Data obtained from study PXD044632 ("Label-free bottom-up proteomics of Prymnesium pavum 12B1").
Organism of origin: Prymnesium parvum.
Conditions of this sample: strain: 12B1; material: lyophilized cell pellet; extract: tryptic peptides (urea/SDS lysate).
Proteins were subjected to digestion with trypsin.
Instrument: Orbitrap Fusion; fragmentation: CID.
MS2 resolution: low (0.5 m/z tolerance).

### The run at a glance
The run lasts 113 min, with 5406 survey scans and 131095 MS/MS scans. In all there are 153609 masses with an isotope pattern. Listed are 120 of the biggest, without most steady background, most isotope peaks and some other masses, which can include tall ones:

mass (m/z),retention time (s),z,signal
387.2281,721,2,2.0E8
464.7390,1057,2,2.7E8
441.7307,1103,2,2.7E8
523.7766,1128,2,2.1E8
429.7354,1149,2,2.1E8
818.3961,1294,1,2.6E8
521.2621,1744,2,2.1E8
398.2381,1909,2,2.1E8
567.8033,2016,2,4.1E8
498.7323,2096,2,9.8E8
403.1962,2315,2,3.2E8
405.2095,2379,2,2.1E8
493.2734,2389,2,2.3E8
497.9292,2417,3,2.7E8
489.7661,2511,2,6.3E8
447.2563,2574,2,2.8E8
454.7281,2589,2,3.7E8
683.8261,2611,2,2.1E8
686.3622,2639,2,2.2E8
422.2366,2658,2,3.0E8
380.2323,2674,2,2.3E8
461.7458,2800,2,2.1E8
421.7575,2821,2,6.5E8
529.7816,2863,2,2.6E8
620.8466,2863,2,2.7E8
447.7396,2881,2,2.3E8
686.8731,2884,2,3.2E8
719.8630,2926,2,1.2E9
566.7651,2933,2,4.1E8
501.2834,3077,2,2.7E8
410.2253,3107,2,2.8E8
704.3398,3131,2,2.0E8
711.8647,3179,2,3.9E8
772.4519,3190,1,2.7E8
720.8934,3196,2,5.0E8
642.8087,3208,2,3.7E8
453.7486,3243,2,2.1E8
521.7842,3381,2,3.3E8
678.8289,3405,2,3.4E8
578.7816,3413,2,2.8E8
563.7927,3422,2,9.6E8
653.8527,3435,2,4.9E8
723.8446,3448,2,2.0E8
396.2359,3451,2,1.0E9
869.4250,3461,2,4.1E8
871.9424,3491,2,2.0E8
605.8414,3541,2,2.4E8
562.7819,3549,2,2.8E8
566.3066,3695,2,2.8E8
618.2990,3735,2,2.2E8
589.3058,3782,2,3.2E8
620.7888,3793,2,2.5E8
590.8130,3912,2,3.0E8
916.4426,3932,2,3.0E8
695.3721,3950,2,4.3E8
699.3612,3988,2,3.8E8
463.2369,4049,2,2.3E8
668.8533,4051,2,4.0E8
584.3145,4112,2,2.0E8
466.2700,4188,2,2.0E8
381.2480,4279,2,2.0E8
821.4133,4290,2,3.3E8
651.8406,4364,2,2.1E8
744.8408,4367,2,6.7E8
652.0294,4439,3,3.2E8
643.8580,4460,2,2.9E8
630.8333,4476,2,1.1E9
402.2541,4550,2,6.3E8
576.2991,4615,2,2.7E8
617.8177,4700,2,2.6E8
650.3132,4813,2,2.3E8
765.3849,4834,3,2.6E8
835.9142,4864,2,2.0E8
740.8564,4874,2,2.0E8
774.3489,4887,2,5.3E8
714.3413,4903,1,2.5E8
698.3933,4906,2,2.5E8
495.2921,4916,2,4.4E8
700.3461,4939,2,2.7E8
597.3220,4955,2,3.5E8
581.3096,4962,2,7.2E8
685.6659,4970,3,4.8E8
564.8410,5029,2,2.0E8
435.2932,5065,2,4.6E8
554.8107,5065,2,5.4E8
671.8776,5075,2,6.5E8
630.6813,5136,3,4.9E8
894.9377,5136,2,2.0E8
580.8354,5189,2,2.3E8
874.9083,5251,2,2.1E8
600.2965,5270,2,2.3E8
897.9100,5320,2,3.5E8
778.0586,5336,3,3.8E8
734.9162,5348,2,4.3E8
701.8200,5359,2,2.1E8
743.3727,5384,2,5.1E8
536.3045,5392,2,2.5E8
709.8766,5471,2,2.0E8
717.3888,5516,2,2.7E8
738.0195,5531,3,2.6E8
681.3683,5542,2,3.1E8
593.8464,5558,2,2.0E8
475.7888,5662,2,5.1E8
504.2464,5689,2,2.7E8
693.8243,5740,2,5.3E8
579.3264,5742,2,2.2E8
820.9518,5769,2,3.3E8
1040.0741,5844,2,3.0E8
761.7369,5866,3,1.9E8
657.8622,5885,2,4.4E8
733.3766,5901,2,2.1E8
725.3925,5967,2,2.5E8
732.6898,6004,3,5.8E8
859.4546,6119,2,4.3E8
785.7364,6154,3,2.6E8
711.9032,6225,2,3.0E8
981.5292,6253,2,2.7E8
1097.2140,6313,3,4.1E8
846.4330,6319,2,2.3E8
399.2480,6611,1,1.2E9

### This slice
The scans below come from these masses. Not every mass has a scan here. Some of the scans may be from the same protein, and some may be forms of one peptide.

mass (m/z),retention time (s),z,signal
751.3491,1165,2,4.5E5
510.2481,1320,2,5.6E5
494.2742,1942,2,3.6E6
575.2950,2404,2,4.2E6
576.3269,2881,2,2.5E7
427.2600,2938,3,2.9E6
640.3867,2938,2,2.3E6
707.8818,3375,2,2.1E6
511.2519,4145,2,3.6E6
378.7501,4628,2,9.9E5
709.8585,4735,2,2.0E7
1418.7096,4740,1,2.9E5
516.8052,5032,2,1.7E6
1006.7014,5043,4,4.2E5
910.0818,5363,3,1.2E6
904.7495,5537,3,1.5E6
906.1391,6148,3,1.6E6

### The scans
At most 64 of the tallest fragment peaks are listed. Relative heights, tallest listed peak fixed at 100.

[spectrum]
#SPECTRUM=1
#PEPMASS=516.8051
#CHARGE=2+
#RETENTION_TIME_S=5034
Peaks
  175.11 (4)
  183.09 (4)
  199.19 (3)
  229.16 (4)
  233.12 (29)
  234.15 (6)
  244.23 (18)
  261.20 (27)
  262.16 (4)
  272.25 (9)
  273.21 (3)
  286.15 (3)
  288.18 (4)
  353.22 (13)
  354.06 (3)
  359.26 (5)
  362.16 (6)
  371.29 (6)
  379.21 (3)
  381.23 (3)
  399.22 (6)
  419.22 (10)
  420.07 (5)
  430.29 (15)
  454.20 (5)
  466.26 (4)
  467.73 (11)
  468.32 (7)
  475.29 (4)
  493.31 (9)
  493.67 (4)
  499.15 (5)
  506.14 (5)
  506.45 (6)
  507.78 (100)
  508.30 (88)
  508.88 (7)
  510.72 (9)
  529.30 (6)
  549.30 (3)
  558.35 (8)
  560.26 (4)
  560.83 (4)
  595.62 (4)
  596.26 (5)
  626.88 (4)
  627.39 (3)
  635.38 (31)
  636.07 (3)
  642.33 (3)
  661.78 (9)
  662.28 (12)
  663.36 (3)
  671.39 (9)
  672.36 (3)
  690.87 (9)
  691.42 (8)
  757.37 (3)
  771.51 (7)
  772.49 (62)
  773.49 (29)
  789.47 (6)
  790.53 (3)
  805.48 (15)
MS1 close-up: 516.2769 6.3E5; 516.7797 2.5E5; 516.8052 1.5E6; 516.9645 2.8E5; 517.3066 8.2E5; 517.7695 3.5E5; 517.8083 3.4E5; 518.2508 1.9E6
Candidate sequences: {"LFTINSLPK": 0.95}
Fragment matches:
ion	m/z
a2	233.12
y2	244.23
b2	261.20
b3	362.16
b4	475.29
parent-18^2	507.78
y5	558.35
y6	671.39
y6 13C	672.36
b7-18	771.51
y7	772.49
y7 13C	773.49
b7	789.47
b7 13C	790.53

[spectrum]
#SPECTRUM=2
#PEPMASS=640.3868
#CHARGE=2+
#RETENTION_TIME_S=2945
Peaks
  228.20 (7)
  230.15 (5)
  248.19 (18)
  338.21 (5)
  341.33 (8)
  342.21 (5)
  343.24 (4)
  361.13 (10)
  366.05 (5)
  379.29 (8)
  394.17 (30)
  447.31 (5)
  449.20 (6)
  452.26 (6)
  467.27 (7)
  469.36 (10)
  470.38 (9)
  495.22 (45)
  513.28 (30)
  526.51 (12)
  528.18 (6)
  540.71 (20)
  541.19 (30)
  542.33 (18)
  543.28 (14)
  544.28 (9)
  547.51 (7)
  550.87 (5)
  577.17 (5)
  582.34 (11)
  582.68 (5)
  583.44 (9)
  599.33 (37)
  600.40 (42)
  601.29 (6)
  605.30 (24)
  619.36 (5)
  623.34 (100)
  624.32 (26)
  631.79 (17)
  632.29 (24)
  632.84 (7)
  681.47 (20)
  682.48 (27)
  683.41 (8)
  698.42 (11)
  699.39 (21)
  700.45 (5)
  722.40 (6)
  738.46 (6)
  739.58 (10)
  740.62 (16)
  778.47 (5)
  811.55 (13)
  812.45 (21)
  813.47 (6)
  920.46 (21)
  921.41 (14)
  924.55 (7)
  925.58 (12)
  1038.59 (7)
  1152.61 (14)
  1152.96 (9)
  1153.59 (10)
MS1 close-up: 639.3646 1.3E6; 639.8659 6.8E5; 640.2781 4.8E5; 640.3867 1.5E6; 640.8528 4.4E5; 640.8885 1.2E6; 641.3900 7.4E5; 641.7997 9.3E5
Candidate sequences: {"KNIILVGPPGSGK": 0.98}
Fragment matches:
ion	m/z
b3-18	338.21
b4-17	452.26
b4	469.36
b10^2	495.22
b5	582.34
y7	599.33
b6	681.47
y8	698.42
b7	738.46
y9	811.55
y10	924.55

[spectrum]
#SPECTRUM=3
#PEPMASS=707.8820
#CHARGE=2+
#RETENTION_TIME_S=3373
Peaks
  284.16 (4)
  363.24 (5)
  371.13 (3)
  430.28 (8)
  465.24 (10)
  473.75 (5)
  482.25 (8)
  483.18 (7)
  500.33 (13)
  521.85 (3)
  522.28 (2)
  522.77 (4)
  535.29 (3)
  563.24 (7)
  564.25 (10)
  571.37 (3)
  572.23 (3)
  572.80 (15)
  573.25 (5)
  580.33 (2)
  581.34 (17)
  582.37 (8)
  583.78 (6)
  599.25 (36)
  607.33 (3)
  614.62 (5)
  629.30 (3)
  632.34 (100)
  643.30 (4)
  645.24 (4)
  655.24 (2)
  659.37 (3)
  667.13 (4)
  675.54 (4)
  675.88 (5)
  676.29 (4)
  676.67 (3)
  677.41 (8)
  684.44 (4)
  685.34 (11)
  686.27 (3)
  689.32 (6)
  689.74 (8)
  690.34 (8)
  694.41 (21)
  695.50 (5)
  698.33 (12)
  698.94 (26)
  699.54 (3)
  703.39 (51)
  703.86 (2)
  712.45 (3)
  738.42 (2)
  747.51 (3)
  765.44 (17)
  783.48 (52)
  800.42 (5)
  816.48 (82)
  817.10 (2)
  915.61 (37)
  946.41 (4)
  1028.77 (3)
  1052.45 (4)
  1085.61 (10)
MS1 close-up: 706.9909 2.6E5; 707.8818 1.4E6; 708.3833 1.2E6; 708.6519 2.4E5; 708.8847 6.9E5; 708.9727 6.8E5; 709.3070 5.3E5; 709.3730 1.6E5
Candidate sequences: {"GGSQGLVLAPTASTR": 0.99}
Fragment matches:
ion	m/z
y3	363.24
b6-18	482.25
b6	500.33
y5	535.29
a7	571.37
b7-18	581.34
b7	599.25
y12^2	607.33
y6	632.34
a8	684.44
y7-18	685.34
b8-18	694.41
parent-18^2	698.94
y7	703.39
b8	712.45
b9-18	765.44
b9	783.48
y8	816.48
y9	915.61
y10	1028.77
y11	1085.61

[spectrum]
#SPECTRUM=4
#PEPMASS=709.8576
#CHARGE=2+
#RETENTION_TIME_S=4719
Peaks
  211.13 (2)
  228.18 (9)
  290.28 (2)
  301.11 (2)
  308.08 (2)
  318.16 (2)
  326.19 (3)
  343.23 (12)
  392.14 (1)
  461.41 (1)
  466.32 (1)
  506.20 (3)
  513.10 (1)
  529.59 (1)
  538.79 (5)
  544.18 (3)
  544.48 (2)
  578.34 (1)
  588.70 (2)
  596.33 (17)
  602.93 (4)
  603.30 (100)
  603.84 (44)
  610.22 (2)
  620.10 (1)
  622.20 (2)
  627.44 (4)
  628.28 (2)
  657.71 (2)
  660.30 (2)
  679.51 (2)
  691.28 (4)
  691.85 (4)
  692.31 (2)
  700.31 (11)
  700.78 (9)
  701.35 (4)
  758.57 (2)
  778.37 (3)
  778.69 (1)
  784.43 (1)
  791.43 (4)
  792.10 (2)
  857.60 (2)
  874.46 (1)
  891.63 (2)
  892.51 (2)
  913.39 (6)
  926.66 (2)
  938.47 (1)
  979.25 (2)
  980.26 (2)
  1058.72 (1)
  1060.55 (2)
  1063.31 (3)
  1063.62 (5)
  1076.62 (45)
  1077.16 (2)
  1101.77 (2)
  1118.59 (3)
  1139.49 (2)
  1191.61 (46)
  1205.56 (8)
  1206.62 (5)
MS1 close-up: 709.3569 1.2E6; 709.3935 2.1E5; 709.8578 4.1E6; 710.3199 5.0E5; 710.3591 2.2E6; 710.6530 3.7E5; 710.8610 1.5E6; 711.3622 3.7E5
Candidate sequences: {"NIDPSTYDLVGPK": 0.99}
Fragment matches:
ion	m/z
b2-17	211.13
b2	228.18
y3	301.11
b3-17	326.19
b3	343.23
y10^2	538.79
y11^2	596.33
parent-18^2	700.78
y10	1076.62
b10	1118.59
y11	1191.61

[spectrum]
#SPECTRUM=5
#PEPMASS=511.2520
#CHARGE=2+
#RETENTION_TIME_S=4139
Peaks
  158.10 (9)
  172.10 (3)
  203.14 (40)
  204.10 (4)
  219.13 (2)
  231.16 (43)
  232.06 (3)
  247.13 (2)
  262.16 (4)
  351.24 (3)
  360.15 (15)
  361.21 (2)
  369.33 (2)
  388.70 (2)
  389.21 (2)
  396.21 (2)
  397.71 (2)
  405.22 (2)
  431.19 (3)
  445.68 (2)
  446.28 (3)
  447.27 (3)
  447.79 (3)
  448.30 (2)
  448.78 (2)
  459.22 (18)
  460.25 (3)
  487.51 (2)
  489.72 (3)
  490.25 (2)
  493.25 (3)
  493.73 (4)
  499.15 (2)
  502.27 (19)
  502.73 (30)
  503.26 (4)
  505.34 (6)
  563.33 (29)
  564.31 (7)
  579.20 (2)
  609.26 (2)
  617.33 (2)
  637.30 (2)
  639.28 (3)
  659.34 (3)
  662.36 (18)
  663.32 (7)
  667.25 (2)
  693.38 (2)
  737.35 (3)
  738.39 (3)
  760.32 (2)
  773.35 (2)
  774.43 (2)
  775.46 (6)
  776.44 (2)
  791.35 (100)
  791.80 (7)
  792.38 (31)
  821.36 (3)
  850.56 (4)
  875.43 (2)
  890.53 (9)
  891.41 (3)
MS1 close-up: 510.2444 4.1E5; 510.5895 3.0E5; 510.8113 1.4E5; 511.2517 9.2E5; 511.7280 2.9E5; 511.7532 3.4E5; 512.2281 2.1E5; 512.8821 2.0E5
Candidate sequences: {"MVEVPDGFK": 0.99}
Fragment matches:
ion	m/z
a2	203.14
b2	231.16
y3	351.24
b3	360.15
b3 13C	361.21
b4	459.22
b4 13C	460.25
parent-18^2	502.27
y5	563.33
y5 13C	564.31
y6	662.36
y6 13C	663.32
y7-18	773.35
y7-17	774.43
y7	791.35
b8	875.43
y8	890.53
y8 13C	891.41

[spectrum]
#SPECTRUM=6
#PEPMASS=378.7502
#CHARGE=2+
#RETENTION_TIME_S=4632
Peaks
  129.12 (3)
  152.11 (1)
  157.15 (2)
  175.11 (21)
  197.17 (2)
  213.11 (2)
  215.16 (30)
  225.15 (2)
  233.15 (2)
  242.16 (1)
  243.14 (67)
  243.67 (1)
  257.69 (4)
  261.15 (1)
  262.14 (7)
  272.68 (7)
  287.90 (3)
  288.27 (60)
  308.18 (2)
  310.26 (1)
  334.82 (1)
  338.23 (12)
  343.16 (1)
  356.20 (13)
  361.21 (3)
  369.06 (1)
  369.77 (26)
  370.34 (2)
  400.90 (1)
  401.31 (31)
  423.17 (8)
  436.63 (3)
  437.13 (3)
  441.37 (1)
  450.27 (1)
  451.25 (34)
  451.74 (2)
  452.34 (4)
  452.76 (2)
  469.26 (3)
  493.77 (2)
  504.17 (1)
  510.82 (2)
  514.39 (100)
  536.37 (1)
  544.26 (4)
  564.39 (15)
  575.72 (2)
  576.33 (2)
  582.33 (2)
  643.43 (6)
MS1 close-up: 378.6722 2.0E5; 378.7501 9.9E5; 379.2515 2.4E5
Compared with scan 2, this peptide measures about 523.27 Da lighter. Shared peaks include that scan's b4. Moved by the same mass: scan 2's y8 to 175.11 (y2 here), y9 to 288.27 (y3 here), y10 to 401.31 (y4 here).
Candidate sequences: {"KNIILVG": 0.90}
Fragment matches:
ion	m/z
y2	175.11
a2	215.16
b2-18	225.15
b2	243.14
y3	288.27
b3-18	338.23
b3	356.20
parent-18^2	369.77
y4	401.31
b4-18	451.25
b4	469.26
y5	514.39
b5-18	564.39

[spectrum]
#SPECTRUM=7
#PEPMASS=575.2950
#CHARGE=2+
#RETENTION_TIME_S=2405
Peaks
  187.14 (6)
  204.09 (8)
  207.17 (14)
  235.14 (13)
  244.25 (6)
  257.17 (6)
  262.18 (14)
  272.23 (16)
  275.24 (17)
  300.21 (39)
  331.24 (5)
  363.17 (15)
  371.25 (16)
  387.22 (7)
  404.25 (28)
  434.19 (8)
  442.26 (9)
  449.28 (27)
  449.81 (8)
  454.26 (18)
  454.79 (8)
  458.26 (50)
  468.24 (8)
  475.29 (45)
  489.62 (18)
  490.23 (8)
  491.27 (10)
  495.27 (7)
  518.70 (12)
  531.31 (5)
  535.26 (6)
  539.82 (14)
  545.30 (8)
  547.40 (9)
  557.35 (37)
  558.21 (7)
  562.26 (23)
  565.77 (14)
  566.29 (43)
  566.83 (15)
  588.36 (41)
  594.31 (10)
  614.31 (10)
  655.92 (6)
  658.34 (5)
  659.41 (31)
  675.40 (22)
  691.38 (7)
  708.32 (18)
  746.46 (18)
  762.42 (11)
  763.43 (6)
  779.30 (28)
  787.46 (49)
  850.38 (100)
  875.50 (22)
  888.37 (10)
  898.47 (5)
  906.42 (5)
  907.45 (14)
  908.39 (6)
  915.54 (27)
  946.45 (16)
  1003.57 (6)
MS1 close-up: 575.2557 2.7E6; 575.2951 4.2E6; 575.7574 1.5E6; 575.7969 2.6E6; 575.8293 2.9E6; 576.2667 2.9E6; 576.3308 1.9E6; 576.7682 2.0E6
Candidate sequences: {"AYQQALAEAGK": 0.99}
Fragment matches:
ion	m/z
y2-17	187.14
y2	204.09
a2	207.17
b2	235.14
y3-18	257.17
y3	275.24
b3	363.17
y4-17	387.22
y4	404.25
y9^2	458.26
y5	475.29
b4	491.27
y10^2	539.82
b5-17	545.30
b5	562.26
parent-18^2	566.29
y6	588.36
b6-17	658.34
y7	659.41
b6	675.40
b7	746.46
y8	787.46
b8	875.50
y9-17	898.47
y9	915.54
b9	946.45
b10	1003.57

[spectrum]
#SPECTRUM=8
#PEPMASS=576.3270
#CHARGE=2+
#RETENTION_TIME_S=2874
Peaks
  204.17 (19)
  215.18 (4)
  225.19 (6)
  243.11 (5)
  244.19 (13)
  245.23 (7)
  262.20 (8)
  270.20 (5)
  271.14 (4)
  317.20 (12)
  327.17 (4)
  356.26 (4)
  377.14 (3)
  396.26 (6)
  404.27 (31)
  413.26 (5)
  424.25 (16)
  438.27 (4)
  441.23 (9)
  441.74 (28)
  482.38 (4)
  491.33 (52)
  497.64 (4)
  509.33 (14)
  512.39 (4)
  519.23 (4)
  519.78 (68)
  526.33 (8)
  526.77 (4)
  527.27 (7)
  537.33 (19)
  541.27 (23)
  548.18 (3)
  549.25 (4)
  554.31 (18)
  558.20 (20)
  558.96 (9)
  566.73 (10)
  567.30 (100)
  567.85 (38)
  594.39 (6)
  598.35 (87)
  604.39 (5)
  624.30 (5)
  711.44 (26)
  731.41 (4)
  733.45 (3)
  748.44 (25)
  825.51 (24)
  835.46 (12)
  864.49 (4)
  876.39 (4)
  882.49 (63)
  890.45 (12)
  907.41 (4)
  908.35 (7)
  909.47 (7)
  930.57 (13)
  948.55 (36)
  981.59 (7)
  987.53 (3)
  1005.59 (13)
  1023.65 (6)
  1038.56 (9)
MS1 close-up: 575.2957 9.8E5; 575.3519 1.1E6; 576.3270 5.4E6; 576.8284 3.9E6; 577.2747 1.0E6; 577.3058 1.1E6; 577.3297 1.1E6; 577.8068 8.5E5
Candidate sequences: no confident match

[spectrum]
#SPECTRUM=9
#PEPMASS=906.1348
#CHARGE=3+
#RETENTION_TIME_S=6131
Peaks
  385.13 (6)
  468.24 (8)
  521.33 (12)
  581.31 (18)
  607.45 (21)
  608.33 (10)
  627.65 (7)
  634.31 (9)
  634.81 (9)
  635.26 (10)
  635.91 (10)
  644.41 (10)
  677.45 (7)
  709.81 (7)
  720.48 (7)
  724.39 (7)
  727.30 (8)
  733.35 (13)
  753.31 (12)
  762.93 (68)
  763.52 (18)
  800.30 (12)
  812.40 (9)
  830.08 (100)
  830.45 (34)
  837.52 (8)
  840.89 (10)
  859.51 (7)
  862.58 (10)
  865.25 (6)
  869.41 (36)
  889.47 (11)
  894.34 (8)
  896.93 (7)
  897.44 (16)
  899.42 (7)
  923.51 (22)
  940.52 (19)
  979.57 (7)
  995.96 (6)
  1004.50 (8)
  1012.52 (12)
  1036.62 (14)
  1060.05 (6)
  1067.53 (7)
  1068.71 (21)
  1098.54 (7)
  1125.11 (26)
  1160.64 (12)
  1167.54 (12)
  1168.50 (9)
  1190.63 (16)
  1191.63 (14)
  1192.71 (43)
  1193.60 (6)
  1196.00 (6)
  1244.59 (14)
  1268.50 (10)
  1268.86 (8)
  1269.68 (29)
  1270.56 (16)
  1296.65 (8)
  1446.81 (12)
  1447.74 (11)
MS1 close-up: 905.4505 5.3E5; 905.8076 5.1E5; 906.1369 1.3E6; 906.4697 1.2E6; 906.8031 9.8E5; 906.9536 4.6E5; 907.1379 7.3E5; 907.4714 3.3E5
Candidate sequences: {"IDPAALQQAAGGVPVHDDVEVIAFQR": 0.99}
Fragment matches:
ion	m/z
b5	468.24
y4	521.33
b6	581.31
y18^3	627.65
y5	634.31
y6	733.35
y13^2	762.93
y24^3	830.08
b8	837.52
y15^2	840.89
y7	862.58
y16^2	869.41
y18^2	940.52
b10	979.57
y19^2	1004.50
b11	1036.62
y20^2	1068.71
b22^2	1098.54
y21^2 or b23-18^2	1125.11
y22^2	1160.64
y10	1191.63
b13	1192.71
b13 13C	1193.60
y24^2	1244.59

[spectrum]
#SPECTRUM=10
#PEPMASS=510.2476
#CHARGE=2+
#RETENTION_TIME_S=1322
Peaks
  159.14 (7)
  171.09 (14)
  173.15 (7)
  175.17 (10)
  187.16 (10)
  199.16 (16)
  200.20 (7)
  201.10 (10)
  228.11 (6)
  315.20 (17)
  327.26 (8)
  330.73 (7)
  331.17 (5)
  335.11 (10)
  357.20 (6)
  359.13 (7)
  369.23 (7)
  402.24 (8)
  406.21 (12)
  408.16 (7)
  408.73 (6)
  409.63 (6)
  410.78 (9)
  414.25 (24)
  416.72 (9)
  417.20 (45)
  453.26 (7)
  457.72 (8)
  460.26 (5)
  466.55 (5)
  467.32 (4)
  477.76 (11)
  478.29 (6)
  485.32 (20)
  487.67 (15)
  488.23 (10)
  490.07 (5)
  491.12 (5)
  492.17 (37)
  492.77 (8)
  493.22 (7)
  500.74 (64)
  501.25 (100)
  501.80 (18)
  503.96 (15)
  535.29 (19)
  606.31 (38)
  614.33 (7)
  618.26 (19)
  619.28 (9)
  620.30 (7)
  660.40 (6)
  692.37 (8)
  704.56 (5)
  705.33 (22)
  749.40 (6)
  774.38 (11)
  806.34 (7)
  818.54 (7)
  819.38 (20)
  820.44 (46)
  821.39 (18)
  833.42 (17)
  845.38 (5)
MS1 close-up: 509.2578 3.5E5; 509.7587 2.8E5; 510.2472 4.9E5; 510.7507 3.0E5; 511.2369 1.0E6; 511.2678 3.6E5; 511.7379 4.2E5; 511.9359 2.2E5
Candidate sequences: {"SVQVAEAC(+57.02)R": 0.99}
Fragment matches:
ion	m/z
a2	159.14
y1	175.17
b2	187.16
b3	315.20
y2	335.11
y3	406.21
b4	414.25
y7^2	417.20
b5	485.32
parent-18^2	501.25
y4	535.29
y5	606.31
b6	614.33
y6	705.33
y7	833.42
b8	845.38

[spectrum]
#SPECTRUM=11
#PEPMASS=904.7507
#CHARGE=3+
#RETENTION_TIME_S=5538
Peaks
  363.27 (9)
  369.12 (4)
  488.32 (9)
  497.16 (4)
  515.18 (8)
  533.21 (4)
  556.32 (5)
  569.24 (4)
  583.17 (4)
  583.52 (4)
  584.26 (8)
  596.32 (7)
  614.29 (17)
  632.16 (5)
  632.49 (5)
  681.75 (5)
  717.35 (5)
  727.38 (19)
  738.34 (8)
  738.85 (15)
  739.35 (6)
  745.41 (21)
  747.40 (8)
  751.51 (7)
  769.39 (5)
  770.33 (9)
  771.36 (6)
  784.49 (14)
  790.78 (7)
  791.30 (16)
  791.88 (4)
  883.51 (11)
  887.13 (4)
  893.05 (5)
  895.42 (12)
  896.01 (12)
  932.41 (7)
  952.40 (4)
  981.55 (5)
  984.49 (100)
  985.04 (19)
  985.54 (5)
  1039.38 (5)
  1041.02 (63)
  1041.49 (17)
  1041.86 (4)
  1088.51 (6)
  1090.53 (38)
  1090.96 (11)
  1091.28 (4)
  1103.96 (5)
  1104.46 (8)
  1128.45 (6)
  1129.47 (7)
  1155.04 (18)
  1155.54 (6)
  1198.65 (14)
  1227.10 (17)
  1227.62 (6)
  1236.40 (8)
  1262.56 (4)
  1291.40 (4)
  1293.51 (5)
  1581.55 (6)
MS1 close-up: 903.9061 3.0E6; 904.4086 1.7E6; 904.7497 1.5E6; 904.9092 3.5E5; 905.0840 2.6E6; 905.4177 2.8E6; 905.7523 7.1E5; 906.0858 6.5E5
Candidate sequences: {"MGAGSEVLPDETVISDVM(+15.99)GDRFENK": 0.90}
Fragment matches:
ion	m/z
b6-18	515.18
b6	533.21
y9^2	556.32
b7-18	614.29
b7	632.16
a8	717.35
b8-18 or y19^3	727.38
b8	745.41
y20^3	770.33
y6-17	791.30
y17^2	984.49
y18^2	1041.02
b21^2	1088.51
y19^2	1090.53
y20^2	1155.04
y21^2	1198.65
y23^2	1262.56
y24^2	1291.40

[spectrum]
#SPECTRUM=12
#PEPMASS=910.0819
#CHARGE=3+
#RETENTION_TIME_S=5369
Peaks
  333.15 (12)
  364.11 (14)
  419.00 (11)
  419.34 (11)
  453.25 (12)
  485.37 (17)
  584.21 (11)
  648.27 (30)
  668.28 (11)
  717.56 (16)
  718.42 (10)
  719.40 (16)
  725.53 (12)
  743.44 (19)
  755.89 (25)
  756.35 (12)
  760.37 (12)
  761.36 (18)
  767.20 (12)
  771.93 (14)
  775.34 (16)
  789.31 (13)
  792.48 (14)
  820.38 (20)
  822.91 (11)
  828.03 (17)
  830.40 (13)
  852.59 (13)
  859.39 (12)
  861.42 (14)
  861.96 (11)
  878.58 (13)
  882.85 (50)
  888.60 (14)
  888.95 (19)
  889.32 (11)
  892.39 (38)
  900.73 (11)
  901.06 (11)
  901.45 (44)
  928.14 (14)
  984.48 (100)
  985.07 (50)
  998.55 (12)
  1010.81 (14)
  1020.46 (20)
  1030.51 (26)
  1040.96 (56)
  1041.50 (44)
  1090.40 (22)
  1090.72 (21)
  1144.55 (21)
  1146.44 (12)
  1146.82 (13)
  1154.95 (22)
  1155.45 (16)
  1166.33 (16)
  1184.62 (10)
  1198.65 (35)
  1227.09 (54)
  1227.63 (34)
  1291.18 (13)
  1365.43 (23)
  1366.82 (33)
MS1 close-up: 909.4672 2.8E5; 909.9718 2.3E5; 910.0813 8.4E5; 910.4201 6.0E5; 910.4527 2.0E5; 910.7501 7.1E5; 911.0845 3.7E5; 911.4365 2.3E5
Compared with scan 11, this peptide measures about 15.99 Da heavier. The peaks in common include that scan's y17^2, y18^2, y19^2, y20^2, y21^2 and y24^2. Moved by the same mass: scan 11's b7 to 648.27, b8 to 761.36.
Candidate sequences: {"M(+15.99)GAGSEVLPDETVISDVM(+15.99)GDRFENK": 0.90}
Fragment matches:
ion	m/z
b4	333.15
b7	648.27
b8	761.36
b17^2	859.39
y15^2	878.58
y17^2	984.48
y18^2	1040.96
y19^2	1090.40
y20^2	1154.95
y21^2	1198.65
y22^2	1227.09
y24^2	1291.18

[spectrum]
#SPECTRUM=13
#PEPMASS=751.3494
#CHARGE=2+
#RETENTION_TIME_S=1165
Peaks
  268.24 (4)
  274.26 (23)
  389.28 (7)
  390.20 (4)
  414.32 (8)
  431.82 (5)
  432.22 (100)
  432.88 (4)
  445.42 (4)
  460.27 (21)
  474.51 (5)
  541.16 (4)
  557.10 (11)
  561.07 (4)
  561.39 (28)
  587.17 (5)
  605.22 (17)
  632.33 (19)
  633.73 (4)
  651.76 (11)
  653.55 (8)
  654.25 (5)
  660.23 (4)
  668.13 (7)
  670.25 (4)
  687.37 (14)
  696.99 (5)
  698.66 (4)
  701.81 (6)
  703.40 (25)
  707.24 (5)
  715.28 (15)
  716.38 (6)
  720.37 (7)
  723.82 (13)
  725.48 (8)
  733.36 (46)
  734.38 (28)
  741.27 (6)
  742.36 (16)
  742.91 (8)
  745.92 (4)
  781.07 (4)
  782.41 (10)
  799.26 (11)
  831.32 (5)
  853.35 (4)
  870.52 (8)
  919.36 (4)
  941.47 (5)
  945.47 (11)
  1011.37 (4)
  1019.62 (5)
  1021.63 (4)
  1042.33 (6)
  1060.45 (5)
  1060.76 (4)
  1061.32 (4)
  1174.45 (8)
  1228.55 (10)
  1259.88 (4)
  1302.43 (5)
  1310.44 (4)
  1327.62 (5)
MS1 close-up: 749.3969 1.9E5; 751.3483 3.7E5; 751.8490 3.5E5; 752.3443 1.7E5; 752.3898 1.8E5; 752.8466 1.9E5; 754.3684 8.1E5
Candidate sequences: {"AQQNDNQAATADVR": 0.99}
Fragment matches:
ion	m/z
y2	274.26
y3	389.28
a4	414.32
y4	460.27
b5	557.10
y5	561.39
y6	632.33
y12^2	651.76
b6-17	654.25
y7	703.40
parent-18^2	742.36
b7-17	782.41
b7	799.26
y8	831.32
b8-17	853.35
b8	870.52
b9	941.47
y9	945.47
y10	1060.45
y11	1174.45
b12	1228.55
b13-17	1310.44
b13	1327.62

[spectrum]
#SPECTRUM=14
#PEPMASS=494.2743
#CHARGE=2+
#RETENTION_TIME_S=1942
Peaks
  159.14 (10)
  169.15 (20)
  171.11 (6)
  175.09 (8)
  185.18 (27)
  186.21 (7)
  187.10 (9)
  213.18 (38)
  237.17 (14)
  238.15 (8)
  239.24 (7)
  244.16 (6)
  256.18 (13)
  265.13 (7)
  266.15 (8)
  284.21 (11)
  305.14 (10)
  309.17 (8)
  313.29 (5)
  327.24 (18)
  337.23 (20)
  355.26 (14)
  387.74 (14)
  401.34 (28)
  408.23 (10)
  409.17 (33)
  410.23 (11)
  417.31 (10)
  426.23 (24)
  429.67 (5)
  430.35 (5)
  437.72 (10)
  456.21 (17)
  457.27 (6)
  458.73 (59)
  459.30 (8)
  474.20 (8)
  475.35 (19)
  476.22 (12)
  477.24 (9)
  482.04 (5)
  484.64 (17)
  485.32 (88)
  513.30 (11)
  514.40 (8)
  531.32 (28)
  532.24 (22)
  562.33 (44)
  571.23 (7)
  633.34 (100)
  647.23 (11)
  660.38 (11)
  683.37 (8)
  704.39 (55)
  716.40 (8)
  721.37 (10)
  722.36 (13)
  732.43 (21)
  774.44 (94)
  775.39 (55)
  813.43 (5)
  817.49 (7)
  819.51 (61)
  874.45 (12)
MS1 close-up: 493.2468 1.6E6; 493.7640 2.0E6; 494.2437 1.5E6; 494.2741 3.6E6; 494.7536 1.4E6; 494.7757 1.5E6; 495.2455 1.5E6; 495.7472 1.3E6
Candidate sequences: {"LVAATLDER": 0.98}
Fragment matches:
ion	m/z
y1	175.09
a2	185.18
b2	213.18
a3	256.18
b3-18	266.15
b3	284.21
a4	327.24
b4-18	337.23
b4	355.26
y8^2	437.72
b5	456.21
b5 13C	457.27
parent-18^2	485.32
y5	633.34
y6	704.39
y7	775.39
b8	813.43
y8	874.45

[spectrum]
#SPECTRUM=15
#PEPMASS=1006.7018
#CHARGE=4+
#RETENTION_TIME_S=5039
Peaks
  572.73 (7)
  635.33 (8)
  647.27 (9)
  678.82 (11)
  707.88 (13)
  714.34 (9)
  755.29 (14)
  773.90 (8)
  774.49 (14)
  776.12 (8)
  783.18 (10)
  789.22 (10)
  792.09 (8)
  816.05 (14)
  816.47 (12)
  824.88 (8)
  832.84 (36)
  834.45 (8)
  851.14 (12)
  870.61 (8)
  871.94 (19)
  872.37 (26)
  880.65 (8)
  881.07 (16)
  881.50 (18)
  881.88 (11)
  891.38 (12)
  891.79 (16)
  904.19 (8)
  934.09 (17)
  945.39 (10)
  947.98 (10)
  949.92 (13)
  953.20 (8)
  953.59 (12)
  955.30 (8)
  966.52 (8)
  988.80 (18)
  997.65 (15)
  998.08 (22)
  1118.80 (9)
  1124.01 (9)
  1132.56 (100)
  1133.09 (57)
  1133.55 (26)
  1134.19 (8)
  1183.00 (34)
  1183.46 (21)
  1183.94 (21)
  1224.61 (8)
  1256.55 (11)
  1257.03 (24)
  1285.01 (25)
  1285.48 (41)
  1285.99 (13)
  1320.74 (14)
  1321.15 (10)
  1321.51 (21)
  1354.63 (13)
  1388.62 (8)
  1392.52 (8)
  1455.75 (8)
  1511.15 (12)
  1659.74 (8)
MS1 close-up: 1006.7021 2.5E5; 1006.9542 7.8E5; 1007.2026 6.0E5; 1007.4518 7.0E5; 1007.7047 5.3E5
Candidate sequences: {"LPGGGIHTTAVGYC(+57.02)AGFTPNPTYEEC(+57.02)C(+57.02)SGLTGHTEGVR": 0.60}
Fragment matches:
ion	m/z
y7	755.29
y21^3	789.22
b9-18	816.47
b9	834.45
b18^2 or y24^3	881.07
y20^2	1132.56
y21^2	1183.00
b13	1224.61
y22^2	1257.03
y23^2	1285.48
y24^2	1320.74
b15	1455.75
b17	1659.74

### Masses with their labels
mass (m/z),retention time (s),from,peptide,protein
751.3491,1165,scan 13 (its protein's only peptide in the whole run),AQQNDNQAATADVR,PhoH-like protein (A0AB34K172) (rests on one peptide)
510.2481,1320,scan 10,SVQVAEAC(+57.02)R,Isochorismatase-like domain-containing protein (A0AB34JTU9)
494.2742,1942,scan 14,LVAATLDER,6-phosphogluconolactonase (A0AB34J895)
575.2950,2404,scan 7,AYQQALAEAGK,peptide-methionine (S)-S-oxide reductase (A0AB34IFX7)
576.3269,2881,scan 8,unknown,-
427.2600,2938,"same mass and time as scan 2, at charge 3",KNIILVGPPGSGK,Adenylate kinase active site lid domain-containing protein (A0AB34IQF8)
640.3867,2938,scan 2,KNIILVGPPGSGK,Adenylate kinase active site lid domain-containing protein (A0AB34IQF8)
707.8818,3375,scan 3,GGSQGLVLAPTASTR,Uncharacterized protein (A0AB34JDS3)
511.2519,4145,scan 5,MVEVPDGFK,peptide-methionine (S)-S-oxide reductase (A0AB34IFX7)
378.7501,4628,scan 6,KNIILVG,Adenylate kinase active site lid domain-containing protein (A0AB34IQF8)
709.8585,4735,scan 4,NIDPSTYDLVGPK,Uncharacterized protein (A0AB34IHR0)
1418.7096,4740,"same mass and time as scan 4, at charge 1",NIDPSTYDLVGPK,Uncharacterized protein (A0AB34IHR0)
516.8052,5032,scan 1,LFTINSLPK,Uncharacterized protein (A0AB34JDS3)
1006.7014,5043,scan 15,LPGGGIHTTAVGYC(+57.02)AGFTPNPTYEEC(+57.02)C(+57.02)SGLTGHTEGVR (uncertain),"peptide-methionine (S)-S-oxide reductase (A0AB34IFX7), if the peptide is right"
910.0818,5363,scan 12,M(+15.99)GAGSEVLPDETVISDVM(+15.99)GDRFENK,Uncharacterized protein (A0AB34IHR0)
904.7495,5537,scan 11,MGAGSEVLPDETVISDVM(+15.99)GDRFENK,Uncharacterized protein (A0AB34IHR0)
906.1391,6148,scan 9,IDPAALQQAAGGVPVHDDVEVIAFQR,Uncharacterized protein (A0AB34JDS3)

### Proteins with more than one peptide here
- Scans 1, 3 and 9: 3 peptides of Uncharacterized protein (AB1Y20_003209, A0AB34JDS3). These scans cover residues 308-316, 425-439 and 699-724 of its 849 residues.
- Scans 2 and 6: 2 peptides of Adenylate kinase active site lid domain-containing protein (AB1Y20_012175, A0AB34IQF8). These scans cover residues 15-27 of its 229 residues.
- Scans 4, 11 and 12: 2 peptides of Uncharacterized protein (AB1Y20_013876, A0AB34IHR0). These scans cover residues 57-69 and 74-98 of its 148 residues.
- Scans 5 and 7: 2 peptides of peptide-methionine (S)-S-oxide reductase (AB1Y20_016473, A0AB34IFX7). These scans cover residues 84-92 and 206-216 of its 313 residues. Scan 15 may belong here too.